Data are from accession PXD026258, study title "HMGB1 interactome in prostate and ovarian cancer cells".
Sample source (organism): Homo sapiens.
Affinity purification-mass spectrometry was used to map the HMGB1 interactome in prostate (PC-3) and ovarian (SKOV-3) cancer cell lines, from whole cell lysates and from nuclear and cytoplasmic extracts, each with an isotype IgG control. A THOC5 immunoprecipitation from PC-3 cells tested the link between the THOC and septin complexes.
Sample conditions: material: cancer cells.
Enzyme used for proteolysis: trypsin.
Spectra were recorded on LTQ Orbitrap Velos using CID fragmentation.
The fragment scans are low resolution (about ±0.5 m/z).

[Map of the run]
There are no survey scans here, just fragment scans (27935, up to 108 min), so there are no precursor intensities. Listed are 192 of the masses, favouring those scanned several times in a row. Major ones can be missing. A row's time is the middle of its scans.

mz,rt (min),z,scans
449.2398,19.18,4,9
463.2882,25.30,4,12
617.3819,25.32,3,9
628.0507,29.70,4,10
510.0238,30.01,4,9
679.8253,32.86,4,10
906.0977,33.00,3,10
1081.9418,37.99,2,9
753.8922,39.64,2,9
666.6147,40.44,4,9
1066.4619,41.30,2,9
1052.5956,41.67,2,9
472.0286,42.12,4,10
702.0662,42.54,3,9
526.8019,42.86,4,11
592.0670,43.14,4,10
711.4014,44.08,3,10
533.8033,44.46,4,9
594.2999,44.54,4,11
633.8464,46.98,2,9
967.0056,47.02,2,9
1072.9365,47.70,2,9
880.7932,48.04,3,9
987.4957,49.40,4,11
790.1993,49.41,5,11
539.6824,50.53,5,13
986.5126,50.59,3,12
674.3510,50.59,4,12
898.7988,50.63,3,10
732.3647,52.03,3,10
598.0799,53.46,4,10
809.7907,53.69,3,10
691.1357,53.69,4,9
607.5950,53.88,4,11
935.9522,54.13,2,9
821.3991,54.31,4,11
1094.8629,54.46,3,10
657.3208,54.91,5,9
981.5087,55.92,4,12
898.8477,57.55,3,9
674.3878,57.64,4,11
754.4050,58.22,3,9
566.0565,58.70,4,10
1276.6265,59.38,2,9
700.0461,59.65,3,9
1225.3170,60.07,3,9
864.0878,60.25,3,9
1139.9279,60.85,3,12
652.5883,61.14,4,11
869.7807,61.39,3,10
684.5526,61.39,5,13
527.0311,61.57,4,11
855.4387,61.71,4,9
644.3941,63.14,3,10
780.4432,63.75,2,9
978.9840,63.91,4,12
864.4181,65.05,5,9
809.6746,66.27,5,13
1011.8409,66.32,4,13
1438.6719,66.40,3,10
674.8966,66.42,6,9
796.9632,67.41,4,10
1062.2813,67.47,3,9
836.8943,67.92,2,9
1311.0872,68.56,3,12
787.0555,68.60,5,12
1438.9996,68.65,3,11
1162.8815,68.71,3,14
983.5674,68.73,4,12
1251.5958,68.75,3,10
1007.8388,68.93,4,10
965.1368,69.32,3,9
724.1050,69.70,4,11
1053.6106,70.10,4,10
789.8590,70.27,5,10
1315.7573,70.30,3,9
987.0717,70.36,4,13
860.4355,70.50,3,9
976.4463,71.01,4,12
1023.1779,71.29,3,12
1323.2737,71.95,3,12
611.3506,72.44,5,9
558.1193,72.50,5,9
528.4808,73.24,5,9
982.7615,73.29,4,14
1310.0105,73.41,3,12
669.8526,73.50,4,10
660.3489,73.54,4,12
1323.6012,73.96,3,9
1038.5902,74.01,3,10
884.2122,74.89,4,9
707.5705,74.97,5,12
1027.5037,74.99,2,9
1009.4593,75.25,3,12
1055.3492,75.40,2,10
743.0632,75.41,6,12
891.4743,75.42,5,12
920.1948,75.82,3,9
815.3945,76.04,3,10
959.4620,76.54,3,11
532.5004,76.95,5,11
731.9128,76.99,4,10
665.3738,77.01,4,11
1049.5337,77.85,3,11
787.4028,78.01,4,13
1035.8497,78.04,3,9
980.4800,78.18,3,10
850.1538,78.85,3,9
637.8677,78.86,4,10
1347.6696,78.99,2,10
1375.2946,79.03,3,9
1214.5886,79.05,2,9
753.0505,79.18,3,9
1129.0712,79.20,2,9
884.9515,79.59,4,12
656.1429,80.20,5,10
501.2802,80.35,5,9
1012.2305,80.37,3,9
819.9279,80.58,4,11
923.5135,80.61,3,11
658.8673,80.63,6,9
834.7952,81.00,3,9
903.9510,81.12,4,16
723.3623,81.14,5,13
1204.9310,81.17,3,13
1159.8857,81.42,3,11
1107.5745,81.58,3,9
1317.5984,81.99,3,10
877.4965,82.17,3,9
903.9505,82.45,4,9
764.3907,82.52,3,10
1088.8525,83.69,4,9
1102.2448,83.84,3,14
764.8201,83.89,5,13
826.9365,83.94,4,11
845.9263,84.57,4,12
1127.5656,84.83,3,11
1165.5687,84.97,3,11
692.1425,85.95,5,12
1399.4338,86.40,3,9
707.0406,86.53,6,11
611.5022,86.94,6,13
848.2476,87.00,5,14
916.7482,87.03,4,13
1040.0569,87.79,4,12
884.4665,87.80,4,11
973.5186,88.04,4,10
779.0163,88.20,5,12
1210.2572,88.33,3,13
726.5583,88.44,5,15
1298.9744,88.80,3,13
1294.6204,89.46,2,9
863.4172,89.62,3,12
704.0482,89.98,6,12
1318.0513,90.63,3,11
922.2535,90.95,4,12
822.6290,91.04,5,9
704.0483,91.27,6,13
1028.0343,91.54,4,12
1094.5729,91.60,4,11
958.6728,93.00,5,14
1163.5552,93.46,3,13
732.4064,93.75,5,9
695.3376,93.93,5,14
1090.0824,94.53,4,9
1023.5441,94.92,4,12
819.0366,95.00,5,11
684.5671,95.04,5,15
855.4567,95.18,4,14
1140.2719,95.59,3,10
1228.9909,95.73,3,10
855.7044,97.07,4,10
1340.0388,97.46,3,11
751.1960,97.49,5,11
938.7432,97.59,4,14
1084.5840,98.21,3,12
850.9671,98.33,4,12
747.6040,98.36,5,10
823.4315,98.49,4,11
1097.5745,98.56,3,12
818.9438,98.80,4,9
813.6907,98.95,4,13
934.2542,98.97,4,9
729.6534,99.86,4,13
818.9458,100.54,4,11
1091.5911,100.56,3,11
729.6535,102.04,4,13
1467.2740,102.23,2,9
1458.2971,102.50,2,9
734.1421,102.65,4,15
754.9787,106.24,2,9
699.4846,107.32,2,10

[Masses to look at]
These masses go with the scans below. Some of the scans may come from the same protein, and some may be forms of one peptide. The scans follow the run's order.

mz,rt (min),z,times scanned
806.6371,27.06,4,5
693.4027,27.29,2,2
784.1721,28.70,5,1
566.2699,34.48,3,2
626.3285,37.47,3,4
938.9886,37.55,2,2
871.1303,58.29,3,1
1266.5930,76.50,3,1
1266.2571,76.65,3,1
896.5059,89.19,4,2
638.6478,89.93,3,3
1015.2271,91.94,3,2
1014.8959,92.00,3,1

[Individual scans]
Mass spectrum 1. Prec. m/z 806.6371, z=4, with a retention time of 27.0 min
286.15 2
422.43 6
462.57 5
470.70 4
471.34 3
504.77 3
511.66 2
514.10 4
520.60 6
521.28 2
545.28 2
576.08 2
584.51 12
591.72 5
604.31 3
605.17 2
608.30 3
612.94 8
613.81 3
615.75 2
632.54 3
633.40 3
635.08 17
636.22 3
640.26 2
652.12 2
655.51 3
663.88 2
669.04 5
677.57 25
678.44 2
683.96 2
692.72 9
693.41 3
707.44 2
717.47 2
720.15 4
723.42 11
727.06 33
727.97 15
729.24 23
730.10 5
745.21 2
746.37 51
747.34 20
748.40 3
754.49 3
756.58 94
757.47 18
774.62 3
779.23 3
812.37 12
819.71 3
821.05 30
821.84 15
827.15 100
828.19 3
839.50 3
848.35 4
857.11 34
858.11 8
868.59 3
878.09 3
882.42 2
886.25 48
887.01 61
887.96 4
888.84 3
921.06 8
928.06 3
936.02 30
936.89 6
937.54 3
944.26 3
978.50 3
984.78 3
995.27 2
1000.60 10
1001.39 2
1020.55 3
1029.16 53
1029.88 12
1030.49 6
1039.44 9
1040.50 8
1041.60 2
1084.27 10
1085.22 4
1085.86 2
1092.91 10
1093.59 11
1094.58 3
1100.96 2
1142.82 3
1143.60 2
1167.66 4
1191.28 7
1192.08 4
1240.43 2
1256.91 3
Sequence: RPQYSNPPVQGEVMEGADNQGAGEQGRPVR, probability 99%
From: Y-box-binding protein 1 (YBX1, P67809)
Ion assignments:
b4 545.28
y5 or b10^2 584.51
b11^2 612.94
y12^2 635.08
b12^2 677.57
y13^2 692.72
b13^2 727.06
y21^3 or b6-NH3 729.24
b6 746.37
b6+i 747.34
y15^2 756.58
y16-NH3^2 or y16-H2O^2 812.37
y16^2 821.05
y24^3 827.15
b15^2 857.11
y17^2 886.25
b17^2 921.06
y18^2 936.02
y19^2 1000.60
y20^2 1029.16
b9 1039.44
b9+i 1040.50
y21-H2O^2 1084.27
y21^2 1092.91
b10 1167.66

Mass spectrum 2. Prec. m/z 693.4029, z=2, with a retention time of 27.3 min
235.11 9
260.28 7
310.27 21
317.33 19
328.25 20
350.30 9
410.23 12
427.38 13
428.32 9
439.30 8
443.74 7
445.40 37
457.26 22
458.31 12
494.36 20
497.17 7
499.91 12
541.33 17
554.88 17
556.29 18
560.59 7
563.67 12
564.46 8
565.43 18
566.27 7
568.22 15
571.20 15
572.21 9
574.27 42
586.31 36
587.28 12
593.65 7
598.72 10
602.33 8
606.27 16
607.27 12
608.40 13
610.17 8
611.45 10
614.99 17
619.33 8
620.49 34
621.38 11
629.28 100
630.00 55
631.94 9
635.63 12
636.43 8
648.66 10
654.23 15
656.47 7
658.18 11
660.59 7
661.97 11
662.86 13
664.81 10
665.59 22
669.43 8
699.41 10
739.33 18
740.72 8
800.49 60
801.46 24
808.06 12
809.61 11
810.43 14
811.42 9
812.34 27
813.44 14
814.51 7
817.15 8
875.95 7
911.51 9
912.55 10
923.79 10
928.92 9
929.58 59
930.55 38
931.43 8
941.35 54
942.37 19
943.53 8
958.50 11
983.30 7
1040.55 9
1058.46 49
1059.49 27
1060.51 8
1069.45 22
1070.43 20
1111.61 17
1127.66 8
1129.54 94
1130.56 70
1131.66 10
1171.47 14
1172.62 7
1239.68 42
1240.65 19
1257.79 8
Sequence: GAKAEEILEKGLK, probability 99%
From: Large ribosomal subunit protein uL5 (RPL11, P62913)
Ion assignments:
y2 260.28
b4-H2O 310.27
y3 317.33
b4 328.25
b5-H2O 439.30
y4 445.40
b5 457.26
y5-H2O or y10-H2O^2 556.29
y10^2 565.43
b6-H2O 568.22
y5 574.27
b6 586.31
b6+i 587.28
b12^2 or y11-H2O^2 620.49
y11^2 629.28
y12^2 664.81
y6-H2O 669.43
b7 699.41
y7 800.49
y7+i 801.46
b8 812.34
b8+i 813.44
y8-H2O 911.51
y8-NH3 912.55
y8 929.58
y8+i 930.55
b9 941.35
b9+i 942.37
y9-H2O 1040.55
y9 1058.46
y9+i 1059.49
b10 1069.45
y10-H2O 1111.61
y10 1129.54
y10+i 1130.56
b12 1239.68
b12+i 1240.65
y11 1257.79

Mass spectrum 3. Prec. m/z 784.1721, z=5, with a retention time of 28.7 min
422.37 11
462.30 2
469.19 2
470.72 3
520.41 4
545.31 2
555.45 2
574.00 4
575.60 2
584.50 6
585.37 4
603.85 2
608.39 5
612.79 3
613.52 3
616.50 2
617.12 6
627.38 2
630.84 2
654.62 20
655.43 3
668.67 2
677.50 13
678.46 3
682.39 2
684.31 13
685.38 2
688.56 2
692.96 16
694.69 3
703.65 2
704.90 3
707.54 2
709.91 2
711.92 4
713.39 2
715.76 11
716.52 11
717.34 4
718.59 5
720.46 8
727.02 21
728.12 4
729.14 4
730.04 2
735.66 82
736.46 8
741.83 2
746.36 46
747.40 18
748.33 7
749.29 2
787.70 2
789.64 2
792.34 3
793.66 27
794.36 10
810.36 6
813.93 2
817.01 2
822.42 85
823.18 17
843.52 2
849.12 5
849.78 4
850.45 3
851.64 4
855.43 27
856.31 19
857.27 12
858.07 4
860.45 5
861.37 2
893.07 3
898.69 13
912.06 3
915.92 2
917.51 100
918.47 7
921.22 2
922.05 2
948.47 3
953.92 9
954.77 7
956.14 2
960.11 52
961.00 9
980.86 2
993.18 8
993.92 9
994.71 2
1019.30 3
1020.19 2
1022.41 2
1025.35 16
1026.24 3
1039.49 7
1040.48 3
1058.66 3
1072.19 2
Sequence: RPQYSNPPVQGEVMEGADNQGAGEQGRPVRQNMYR at M+1, probability 50%; or RPQYSNPPVQGEVMEGADNQGAGEQGRPVRQN[Deamidated]MYR, probability 20%; or RPQYSNPPVQGEVMEGADNQGAGEQGRPVRQ[Deamidated]NMYR, probability 10%; or RPQYSNPPVQGEVMEGADNQGAGEQ[Deamidated]GRPVRQNMYR, probability 5%
From: Y-box-binding protein 1 (YBX1, P67809)
Ion assignments, taking the likeliest candidate:
b7^2 422.37
y17^3 654.62
b12^2 677.50
y18^3 692.96
b13^2 727.02
y20^3 735.66
b6 746.36
b6+i 747.40
y22^3 822.42
b7 843.52
y23^3 855.43
y25^3 917.51
y26^3 960.11
y27^3 993.18
y28^3 1025.35
b9 1039.49
b9+i 1040.48

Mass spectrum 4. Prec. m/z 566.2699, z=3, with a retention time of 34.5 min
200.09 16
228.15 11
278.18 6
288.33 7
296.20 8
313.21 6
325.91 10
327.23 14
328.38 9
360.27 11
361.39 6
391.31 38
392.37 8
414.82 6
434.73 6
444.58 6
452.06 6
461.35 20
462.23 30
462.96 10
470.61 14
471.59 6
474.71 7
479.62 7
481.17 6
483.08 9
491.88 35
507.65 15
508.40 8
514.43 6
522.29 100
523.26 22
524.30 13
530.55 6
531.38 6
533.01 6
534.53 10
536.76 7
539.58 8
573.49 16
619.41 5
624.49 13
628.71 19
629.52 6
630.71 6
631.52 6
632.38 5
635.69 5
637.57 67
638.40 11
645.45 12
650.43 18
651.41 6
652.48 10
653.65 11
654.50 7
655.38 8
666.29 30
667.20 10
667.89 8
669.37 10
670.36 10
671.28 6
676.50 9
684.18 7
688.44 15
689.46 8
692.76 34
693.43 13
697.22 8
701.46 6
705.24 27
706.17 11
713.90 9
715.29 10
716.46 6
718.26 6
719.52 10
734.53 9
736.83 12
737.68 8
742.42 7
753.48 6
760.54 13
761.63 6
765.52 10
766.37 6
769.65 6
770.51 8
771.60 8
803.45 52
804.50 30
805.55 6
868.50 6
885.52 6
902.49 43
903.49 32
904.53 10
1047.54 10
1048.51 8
Sequence: [-17.0265]-QLAQKYNCDKMICR, probability 90%
From: Ubiquitin-ribosomal protein eL40 fusion protein (UBA52, P62987)
Ion assignments:
b3 296.20
y5^2 325.91
y3 391.31
y3+i 392.37
y7^2 434.73
y8^2 or y12^3 491.88
y4 522.29
y4+i 523.26
y9^2 573.49
y10^2 637.57
y5 650.43
y5+i 651.41
b6 715.29
b6+i 716.46
y12^2 736.83
y6 765.52
y6+i 766.37
y7 868.50
b9 1047.54
b9+i 1048.51

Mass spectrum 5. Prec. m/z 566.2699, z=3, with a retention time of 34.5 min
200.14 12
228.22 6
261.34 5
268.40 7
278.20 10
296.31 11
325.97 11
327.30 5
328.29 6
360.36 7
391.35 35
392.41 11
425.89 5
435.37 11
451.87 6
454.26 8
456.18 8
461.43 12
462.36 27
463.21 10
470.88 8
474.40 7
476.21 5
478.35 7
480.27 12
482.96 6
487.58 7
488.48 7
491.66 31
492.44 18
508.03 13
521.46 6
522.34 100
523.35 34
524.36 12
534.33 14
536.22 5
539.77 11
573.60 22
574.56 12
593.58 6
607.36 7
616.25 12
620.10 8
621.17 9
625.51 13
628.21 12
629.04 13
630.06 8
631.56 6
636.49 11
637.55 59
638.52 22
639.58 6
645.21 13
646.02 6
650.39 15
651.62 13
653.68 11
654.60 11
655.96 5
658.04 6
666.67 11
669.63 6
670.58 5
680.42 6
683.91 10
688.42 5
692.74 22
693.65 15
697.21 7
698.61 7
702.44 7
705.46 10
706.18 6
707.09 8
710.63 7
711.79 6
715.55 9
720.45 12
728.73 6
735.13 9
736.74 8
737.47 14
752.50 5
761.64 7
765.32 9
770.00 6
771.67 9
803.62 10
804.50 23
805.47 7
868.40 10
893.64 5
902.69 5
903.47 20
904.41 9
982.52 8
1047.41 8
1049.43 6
The same precursor as scan 4 and at about the same time. The peaks in common include that scan's y3, y4, y5, y5^2, y6, y7, y9^2 and y10^2.
Sequence: [-17.0265]-QLAQKYNCDKMICR, probability 90%
From: Ubiquitin-ribosomal protein eL40 fusion protein (UBA52, P62987)
Ion assignments:
y2 278.20
b3 296.31
y5^2 325.97
y3 391.35
y3+i 392.41
y8^2 or y12^3 491.66
y4 522.34
y4+i 523.35
b5-H2O 534.33
y9^2 573.60
y10^2 637.55
y5 650.39
b12^2 710.63
b6 715.55
y6 765.32
y7 868.40
y8 982.52
b9 1047.41

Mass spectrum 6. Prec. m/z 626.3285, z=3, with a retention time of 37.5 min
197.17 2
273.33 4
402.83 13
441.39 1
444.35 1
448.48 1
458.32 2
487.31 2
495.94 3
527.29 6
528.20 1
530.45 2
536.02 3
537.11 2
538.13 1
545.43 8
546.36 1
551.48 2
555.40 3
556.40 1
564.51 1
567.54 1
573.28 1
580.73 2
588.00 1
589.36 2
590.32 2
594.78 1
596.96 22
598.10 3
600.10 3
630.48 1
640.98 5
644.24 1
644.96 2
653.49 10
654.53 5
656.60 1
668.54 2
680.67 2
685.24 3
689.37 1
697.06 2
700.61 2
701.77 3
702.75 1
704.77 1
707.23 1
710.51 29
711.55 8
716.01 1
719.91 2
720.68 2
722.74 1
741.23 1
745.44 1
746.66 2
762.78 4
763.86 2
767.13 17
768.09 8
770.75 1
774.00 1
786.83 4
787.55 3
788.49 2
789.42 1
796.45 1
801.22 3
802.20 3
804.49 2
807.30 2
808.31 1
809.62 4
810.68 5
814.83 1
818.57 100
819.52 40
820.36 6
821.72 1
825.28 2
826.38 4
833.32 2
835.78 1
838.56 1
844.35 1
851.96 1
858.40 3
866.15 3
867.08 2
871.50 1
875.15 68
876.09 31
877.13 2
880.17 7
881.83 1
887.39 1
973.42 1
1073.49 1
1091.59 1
Sequence: KLCLNICVGESGDRLTR, probability 90%
From: Large ribosomal subunit protein uL5 (RPL11, P62913)
Ion assignments:
y4^2 273.33
y7^2 402.83
y9^2 495.94
y4-H2O 527.29
y4-H2O+i 528.20
y4 or y10^2 545.43
y11^2 596.96
y12^2 653.49
b6 685.24
y13^2 710.51
y14^2 767.13
y15^2 818.57
y16^2 875.15

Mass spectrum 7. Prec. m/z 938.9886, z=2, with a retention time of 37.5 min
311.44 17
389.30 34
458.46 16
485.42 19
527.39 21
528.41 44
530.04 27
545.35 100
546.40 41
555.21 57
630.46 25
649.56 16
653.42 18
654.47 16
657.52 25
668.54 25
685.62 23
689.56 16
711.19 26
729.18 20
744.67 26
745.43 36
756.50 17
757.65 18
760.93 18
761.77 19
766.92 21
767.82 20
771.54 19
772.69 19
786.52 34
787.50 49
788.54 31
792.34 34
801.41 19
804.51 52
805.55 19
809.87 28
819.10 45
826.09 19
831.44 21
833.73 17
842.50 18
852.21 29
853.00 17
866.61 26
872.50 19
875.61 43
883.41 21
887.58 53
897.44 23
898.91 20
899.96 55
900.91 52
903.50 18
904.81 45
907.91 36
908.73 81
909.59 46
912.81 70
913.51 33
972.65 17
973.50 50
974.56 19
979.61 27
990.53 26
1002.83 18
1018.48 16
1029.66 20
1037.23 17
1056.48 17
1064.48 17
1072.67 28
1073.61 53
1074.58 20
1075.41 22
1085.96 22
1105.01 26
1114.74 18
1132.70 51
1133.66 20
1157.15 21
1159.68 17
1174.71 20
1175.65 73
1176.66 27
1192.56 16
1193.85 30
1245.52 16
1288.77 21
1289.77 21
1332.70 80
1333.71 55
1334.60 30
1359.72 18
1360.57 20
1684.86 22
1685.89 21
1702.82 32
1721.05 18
Sequence: KLCLNICVGESGDRLTR, probability 90%
From: Large ribosomal subunit protein uL5 (RPL11, P62913)
Ion assignments:
y3 389.30
b4 or y8-H2O^2 458.46
y4-H2O 527.39
y4 or y10^2 545.35
y12^2 653.42
a6 657.52
y14^2 766.92
b7-NH3 771.54
y7-H2O 786.52
y7-NH3 787.50
y7 804.51
y7+i 805.55
b8 887.58
y9 990.53
b10-NH3 1056.48
b10 1073.61
b10+i 1074.58
y11 1192.56
b13 1332.70
b13+i 1333.71
b16-H2O 1684.86
b16 1702.82

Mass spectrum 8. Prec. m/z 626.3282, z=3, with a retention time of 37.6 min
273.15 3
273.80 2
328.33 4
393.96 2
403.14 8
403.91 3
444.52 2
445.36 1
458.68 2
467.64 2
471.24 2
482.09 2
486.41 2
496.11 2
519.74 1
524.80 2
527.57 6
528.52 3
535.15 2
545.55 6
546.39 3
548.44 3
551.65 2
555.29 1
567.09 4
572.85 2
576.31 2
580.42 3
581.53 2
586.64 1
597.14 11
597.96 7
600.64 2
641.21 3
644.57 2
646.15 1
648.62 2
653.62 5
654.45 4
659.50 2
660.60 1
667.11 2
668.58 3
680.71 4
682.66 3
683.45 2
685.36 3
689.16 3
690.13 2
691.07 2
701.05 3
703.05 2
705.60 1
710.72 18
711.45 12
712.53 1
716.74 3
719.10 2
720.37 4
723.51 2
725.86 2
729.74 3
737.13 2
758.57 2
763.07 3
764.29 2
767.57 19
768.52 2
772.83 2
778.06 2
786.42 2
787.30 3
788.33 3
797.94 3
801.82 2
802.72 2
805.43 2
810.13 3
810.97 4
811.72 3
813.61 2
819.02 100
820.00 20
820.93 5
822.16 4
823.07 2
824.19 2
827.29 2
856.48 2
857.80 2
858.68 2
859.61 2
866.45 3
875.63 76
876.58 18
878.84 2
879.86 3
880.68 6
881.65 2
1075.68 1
The same precursor as scan 6 and at about the same time. Shared peaks include scan 6's b6, y7^2, y11^2 and y13^2.
Sequence: KLCLNICVGESGDRLTR, probability 90%
From: Large ribosomal subunit protein uL5 (RPL11, P62913)
Ion assignments:
y7^2 403.14
y11^2 597.14
b6 685.36
y13^2 710.72
y7-H2O 786.42
b7 788.33

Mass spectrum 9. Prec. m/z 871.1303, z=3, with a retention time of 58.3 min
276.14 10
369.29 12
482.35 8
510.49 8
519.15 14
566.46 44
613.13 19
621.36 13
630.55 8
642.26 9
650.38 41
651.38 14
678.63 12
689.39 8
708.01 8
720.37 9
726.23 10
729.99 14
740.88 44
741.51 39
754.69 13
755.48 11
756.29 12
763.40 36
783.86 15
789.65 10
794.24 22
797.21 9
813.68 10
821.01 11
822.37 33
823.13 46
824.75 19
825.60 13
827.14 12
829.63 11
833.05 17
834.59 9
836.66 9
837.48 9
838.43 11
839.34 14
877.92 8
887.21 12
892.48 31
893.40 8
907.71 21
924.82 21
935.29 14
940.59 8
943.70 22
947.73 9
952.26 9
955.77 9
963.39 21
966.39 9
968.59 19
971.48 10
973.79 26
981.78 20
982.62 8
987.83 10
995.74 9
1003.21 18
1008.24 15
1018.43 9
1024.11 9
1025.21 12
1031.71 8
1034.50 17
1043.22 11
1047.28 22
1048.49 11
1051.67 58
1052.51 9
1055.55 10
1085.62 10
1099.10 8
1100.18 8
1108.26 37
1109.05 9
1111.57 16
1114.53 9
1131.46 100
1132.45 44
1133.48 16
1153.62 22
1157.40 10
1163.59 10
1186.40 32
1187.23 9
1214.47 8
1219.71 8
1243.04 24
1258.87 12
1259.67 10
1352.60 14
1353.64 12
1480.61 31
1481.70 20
Sequence: LALVISELEGKAQQPAAELMQDTR, probability 99%
From: Tripartite motif-containing protein 26 (TRIM26, Q12899)
Ion assignments:
y2 276.14
b5 510.49
y4 519.15
y10^2 566.46
b12^2 613.13
y5 650.38
y5+i 651.38
y13^2 729.99
b14^2 740.88
y6 763.40
b15^2 789.65
y14^2 794.24
y15^2 822.37
b8 839.34
y16^2 887.21
y7 892.48
y7+i 893.40
a9 940.59
y17^2 943.70
y8 963.39
b9 968.59
b19^2 981.78
y18^2 1008.24
y9 1034.50
b20^2 1047.28
y19^2 1051.67
y20^2 1108.26
y10 1131.46
y10+i 1132.45
b11 1153.62
y22^2 1214.47
b13 1352.60
b13+i 1353.64
b14 1480.61
b14+i 1481.70

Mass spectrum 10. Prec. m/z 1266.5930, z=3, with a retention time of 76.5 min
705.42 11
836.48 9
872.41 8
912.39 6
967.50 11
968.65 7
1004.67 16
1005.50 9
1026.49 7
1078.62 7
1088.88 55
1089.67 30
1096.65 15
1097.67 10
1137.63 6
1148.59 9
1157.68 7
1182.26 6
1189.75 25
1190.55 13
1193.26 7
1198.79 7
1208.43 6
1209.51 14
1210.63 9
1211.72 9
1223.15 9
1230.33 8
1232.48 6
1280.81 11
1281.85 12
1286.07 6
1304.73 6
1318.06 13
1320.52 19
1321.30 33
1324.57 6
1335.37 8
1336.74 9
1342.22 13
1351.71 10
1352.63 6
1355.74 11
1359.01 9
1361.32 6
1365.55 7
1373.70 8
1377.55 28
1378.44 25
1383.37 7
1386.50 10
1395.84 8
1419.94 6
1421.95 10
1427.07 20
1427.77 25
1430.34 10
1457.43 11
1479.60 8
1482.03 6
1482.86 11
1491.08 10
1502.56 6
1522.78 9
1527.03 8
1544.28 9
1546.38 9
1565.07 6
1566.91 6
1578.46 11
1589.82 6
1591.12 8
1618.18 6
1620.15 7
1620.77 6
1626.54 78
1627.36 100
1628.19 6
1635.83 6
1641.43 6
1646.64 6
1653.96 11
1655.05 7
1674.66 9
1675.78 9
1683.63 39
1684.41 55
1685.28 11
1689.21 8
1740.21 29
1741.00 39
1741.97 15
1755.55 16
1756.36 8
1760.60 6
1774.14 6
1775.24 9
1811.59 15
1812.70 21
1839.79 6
Sequence: MWINPCAQVIFDSDPAPKDTSGAAALEMMSQAMIR at M+2, probability 65%; or MWINPCAQ[+0.9840]VIFDSDPAPKDTSGAAALEMMSQAMIR at M+1, probability 15%; or MWIN[+0.9840]PCAQVIFDSDPAPKDTSGAAALEMMSQAMIR at M+1, probability 10%
Either deamidation, or the instrument picked a heavier isotope.
From: RNA polymerase II-associated factor 1 homolog (PAF1, Q8N7H5)
Ion assignments, taking the likeliest candidate:
y6 705.42
y7 836.48
y8 967.50
y8+i 968.65
y19^2 1004.67
b9-NH3 1026.49
y21^2 1088.88
y9 1096.65
y9+i 1097.67
y23^2 1189.75
y10 1209.51
y10+i 1210.63
b23^2 1223.15
y11 1280.81
y25^2 1320.52
y12 1351.71
y12+i 1352.63
y26^2 1377.55
y27^2 1427.07
y14 1479.60
y28^2 1491.08
b29^2 1546.38
y15 1566.91
b30^2 1589.82
b14 1620.77
y31^2 1626.54
b31^2 1653.96
y32^2 1683.63
b32^2 1689.21
y33^2 1740.21
b34^2 1811.59

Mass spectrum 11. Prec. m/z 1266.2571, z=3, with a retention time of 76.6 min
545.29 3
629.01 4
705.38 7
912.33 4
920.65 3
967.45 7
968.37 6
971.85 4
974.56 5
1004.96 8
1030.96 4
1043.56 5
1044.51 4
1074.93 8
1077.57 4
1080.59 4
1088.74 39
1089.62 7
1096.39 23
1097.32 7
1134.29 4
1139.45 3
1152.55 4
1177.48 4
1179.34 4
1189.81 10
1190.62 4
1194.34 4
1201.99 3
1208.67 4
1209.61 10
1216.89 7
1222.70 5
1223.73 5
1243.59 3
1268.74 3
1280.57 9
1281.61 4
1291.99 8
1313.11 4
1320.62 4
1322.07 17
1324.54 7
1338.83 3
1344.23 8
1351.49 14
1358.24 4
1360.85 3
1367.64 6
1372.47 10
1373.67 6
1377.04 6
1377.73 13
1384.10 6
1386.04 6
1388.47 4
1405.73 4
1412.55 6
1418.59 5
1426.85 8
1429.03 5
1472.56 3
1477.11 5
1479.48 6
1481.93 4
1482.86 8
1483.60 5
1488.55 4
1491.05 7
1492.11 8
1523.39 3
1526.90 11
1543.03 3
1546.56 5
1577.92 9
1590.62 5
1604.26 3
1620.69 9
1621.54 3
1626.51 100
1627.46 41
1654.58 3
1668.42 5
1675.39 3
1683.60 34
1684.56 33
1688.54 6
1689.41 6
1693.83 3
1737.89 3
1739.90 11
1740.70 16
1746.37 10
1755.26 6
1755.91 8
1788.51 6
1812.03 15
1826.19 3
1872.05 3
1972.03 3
Sequence: MWINPCAQ[+0.9840]VIFDSDPAPKDTSGAAALEMMSQAMIR, probability 25%; or MWINPCAQVIFDSDPAPKDTSGAAALEMMSQAMIR at M+1, probability 20%
Either deamidation, or the instrument picked a heavier isotope.
From: RNA polymerase II-associated factor 1 homolog (PAF1, Q8N7H5), if the peptide is right
Ion assignments, taking the likeliest candidate:
b4 545.29
y6 705.38
y8 967.45
y21^2 1088.74
y9 1096.39
y9+i 1097.32
b10-H2O 1139.45
y23^2 1189.81
y10 1209.61
y11 1280.57
y11+i 1281.61
y25^2 1320.62
y12 1351.49
y26^2 1377.04
y27^2 1426.85
b13-H2O 1488.55
y29^2 1526.90
y30^2 1577.92
y31^2 1626.51
y32^2 1683.60
y33^2 1740.70
b33-H2O^2 1746.37
b33^2 1755.26
b34^2 1812.03

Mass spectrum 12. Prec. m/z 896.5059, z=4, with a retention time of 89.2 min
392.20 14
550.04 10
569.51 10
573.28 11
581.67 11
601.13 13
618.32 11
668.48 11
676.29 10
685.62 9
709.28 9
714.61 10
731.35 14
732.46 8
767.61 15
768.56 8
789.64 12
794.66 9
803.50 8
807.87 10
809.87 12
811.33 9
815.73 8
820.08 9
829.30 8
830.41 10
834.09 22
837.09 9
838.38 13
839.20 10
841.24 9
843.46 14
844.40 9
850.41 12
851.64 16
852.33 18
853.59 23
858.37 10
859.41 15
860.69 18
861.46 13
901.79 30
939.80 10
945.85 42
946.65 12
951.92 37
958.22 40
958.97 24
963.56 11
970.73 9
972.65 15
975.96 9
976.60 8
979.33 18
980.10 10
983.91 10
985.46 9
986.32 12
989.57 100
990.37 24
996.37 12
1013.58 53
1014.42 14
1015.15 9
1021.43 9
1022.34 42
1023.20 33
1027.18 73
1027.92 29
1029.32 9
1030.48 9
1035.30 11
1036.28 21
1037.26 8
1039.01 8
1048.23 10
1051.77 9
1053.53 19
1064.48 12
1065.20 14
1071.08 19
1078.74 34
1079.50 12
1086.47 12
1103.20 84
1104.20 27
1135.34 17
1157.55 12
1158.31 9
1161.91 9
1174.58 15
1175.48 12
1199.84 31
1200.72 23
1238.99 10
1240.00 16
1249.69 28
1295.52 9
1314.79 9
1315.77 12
Sequence: LYDIILQNLVELLQLPGLEEDKAFQKEIGLK, probability 99%
From: Signal recognition particle subunit SRP68 (SRP68, Q9UHB9)
Ion assignments:
b3 392.20
b5 618.32
b6 731.35
b6+i 732.46
b7 859.41
y16^2 901.79
y25^3 951.92
y17^2 958.22
y26^3 989.57
y18^2 1022.34
y27^3 1027.18
y19^2 1078.74
y29^3 1103.20
y20^2 1135.34
y21^2 1199.84
b11 1314.79

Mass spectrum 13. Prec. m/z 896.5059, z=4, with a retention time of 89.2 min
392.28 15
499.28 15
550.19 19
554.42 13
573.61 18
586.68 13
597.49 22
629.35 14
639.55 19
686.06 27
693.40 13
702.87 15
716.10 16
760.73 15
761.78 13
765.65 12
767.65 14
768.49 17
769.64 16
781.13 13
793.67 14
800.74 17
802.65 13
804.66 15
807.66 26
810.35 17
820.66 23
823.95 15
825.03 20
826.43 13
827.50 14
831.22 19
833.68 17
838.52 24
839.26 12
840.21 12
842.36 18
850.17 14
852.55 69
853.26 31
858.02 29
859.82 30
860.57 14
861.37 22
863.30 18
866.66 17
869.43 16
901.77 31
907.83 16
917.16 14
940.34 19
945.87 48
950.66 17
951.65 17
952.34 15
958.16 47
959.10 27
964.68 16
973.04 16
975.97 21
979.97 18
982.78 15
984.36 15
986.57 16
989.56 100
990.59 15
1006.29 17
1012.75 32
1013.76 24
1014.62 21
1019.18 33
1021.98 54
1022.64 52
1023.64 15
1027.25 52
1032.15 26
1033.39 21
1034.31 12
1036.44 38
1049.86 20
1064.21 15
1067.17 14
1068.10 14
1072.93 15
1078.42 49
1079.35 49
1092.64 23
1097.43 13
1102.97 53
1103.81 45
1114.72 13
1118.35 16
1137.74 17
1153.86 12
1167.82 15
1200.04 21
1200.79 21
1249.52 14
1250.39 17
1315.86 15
Same precursor as scan 12 and at about the same time. Recurring here: scan 12's b3, y16^2, y17^2, y18^2, y19^2, y26^3 and y27^3.
Sequence: LYDIILQNLVELLQLPGLEEDKAFQKEIGLK, probability 99%
From: Signal recognition particle subunit SRP68 (SRP68, Q9UHB9)
Ion assignments:
b3 392.28
y15^2 853.26
y16^2 901.77
b16^2 940.34
y17^2 958.16
y26^3 989.56
y18^2 1021.98
y27^3 1027.25
y19^2 1078.42
y22^2 1249.52

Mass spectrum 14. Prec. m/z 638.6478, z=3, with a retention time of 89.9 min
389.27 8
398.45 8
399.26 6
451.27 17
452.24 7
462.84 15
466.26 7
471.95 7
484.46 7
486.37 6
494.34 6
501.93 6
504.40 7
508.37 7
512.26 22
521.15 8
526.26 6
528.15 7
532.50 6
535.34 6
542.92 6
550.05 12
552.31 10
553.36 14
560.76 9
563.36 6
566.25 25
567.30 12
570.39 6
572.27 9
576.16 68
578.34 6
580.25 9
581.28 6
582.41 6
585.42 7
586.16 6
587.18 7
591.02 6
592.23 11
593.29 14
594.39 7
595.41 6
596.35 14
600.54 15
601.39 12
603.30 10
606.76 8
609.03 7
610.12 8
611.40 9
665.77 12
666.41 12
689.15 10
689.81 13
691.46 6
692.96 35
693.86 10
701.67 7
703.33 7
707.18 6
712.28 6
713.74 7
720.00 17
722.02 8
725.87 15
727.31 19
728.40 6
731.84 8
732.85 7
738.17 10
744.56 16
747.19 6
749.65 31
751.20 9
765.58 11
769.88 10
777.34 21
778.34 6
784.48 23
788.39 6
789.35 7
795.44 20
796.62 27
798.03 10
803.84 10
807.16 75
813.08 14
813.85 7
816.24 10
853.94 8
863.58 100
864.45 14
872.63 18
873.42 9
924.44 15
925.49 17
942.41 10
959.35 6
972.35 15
Sequence: GLLDLCEEVFGTADLYR, probability 90%
From: DnaJ homolog subfamily C member 9 (DNAJC9, Q8WXX5)
Ion assignments:
y3 451.27
b5 512.26
y4 566.25
y4+i 567.30
y12-H2O^2 692.96
y7-H2O 777.34
y7 795.44
y15-H2O^2 863.58
y15^2 872.63
y8 942.41

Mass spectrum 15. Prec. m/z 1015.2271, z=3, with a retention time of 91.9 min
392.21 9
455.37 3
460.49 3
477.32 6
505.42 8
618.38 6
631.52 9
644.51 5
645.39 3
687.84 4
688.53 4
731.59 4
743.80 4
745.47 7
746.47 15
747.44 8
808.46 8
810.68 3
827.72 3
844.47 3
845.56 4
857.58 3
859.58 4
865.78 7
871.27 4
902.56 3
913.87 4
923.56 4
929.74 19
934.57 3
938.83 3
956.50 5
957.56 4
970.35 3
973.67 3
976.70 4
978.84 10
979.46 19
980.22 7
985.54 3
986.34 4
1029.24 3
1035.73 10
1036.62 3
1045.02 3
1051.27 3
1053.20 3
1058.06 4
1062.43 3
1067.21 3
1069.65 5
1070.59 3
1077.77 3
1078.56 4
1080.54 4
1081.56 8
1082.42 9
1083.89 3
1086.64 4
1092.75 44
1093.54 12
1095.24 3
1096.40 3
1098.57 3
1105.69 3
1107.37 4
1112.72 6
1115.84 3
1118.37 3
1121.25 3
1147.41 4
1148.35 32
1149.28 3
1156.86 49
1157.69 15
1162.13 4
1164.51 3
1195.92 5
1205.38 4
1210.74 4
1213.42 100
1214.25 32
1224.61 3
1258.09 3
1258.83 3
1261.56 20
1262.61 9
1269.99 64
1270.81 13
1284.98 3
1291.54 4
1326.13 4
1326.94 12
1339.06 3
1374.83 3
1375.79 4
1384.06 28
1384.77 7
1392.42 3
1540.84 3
Sequence: LYDIILQNLVELLQLPGLEEDKAFQK at M+1, probability 85%
From: Signal recognition particle subunit SRP68 (SRP68, Q9UHB9)
Ion assignments:
b3 392.21
b4 505.42
b5 618.38
y11^2 631.52
b6 731.59
y14^2 808.46
b7 859.58
y16^2 929.74
b8 973.67
y17^2 979.46
y18^2 1035.73
b9 1086.64
y19^2 1092.75
y20^2 1156.86
y10 1164.51
y21^2 1213.42
y11 1261.56
y11+i 1262.61
y22^2 1269.99
y24^2 1384.06
b13 1540.84

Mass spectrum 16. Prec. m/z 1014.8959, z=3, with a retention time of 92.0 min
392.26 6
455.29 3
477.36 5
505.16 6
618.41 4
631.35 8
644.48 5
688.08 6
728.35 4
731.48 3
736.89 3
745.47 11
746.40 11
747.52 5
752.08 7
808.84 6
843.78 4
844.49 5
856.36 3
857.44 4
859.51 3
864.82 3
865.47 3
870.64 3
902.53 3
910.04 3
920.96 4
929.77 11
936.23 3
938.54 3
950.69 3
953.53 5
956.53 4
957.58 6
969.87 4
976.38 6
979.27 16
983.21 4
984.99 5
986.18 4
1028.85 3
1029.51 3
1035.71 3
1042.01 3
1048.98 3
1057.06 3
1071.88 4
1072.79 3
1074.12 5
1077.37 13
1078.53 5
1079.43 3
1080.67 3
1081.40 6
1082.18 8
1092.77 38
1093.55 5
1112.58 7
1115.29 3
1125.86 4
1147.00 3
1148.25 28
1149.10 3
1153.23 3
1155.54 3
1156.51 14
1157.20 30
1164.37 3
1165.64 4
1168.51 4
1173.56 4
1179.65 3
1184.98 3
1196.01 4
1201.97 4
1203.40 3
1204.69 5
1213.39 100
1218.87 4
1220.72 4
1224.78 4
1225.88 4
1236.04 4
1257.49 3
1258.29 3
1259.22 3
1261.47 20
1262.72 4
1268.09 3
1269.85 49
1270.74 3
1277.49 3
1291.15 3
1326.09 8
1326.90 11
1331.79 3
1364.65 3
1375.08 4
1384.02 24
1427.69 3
Against scan 12, this peptide measures about 540.33 Da lighter. Shared peaks include that scan's b5, b6 and b7. Moved by the same mass, divided by the ion's charge: scan 12's y16^2 to 631.35 (y11^2 here), y21^2 to 929.77 (y16^2 here).
Sequence: LYDIILQNLVELLQLPGLEEDKAFQK, probability 99%
From: Signal recognition particle subunit SRP68 (SRP68, Q9UHB9)
Ion assignments:
b4 505.16
b5 618.41
y11^2 631.35
b6 731.48
b7 859.51
y16^2 929.77
y17^2 979.27
y19^2 1092.77
y20^2 1156.51
y21^2 1213.39
y11 1261.47
y22^2 1269.85
y24^2 1384.02
b12 1427.69

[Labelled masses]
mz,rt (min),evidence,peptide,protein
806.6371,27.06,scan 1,RPQYSNPPVQGEVMEGADNQGAGEQGRPVR,YBX1
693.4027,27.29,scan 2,GAKAEEILEKGLK,RPL11
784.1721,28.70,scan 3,RPQYSNPPVQGEVMEGADNQGAGEQGRPVRQNMYR at M+1 (modification uncertain),YBX1
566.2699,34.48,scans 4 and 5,[-17.0265]-QLAQKYNCDKMICR,UBA52
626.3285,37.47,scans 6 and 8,KLCLNICVGESGDRLTR,RPL11
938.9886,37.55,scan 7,KLCLNICVGESGDRLTR,RPL11
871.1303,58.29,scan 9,LALVISELEGKAQQPAAELMQDTR,TRIM26
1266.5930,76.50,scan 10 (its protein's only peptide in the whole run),MWINPCAQVIFDSDPAPKDTSGAAALEMMSQAMIR at M+2 (uncertain),PAF1 (rests on one peptide)
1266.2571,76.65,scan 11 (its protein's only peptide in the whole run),MWINPCAQ[+0.9840]VIFDSDPAPKDTSGAAALEMMSQAMIR (only a guess),"PAF1, if the peptide is right (rests on one peptide)"
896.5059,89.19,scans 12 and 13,LYDIILQNLVELLQLPGLEEDKAFQKEIGLK,SRP68
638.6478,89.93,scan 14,GLLDLCEEVFGTADLYR,DNAJC9
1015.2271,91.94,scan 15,LYDIILQNLVELLQLPGLEEDKAFQK at M+1,SRP68
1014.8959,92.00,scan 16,LYDIILQNLVELLQLPGLEEDKAFQK,SRP68

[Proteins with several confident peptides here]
- Scans 1 and 3: 2 peptides of Y-box-binding protein 1 (YBX1, P67809). These scans cover residues 205-239 of its 324 residues.
- Scans 2, 6, 7 and 8: 2 peptides of Large ribosomal subunit protein uL5 (RPL11, P62913). These scans cover residues 19-35 and 76-88 of its 178 residues.
- Scans 12, 13, 15 and 16: 2 peptides of Signal recognition particle subunit SRP68 (SRP68, Q9UHB9). These scans cover residues 427-457 of its 627 residues.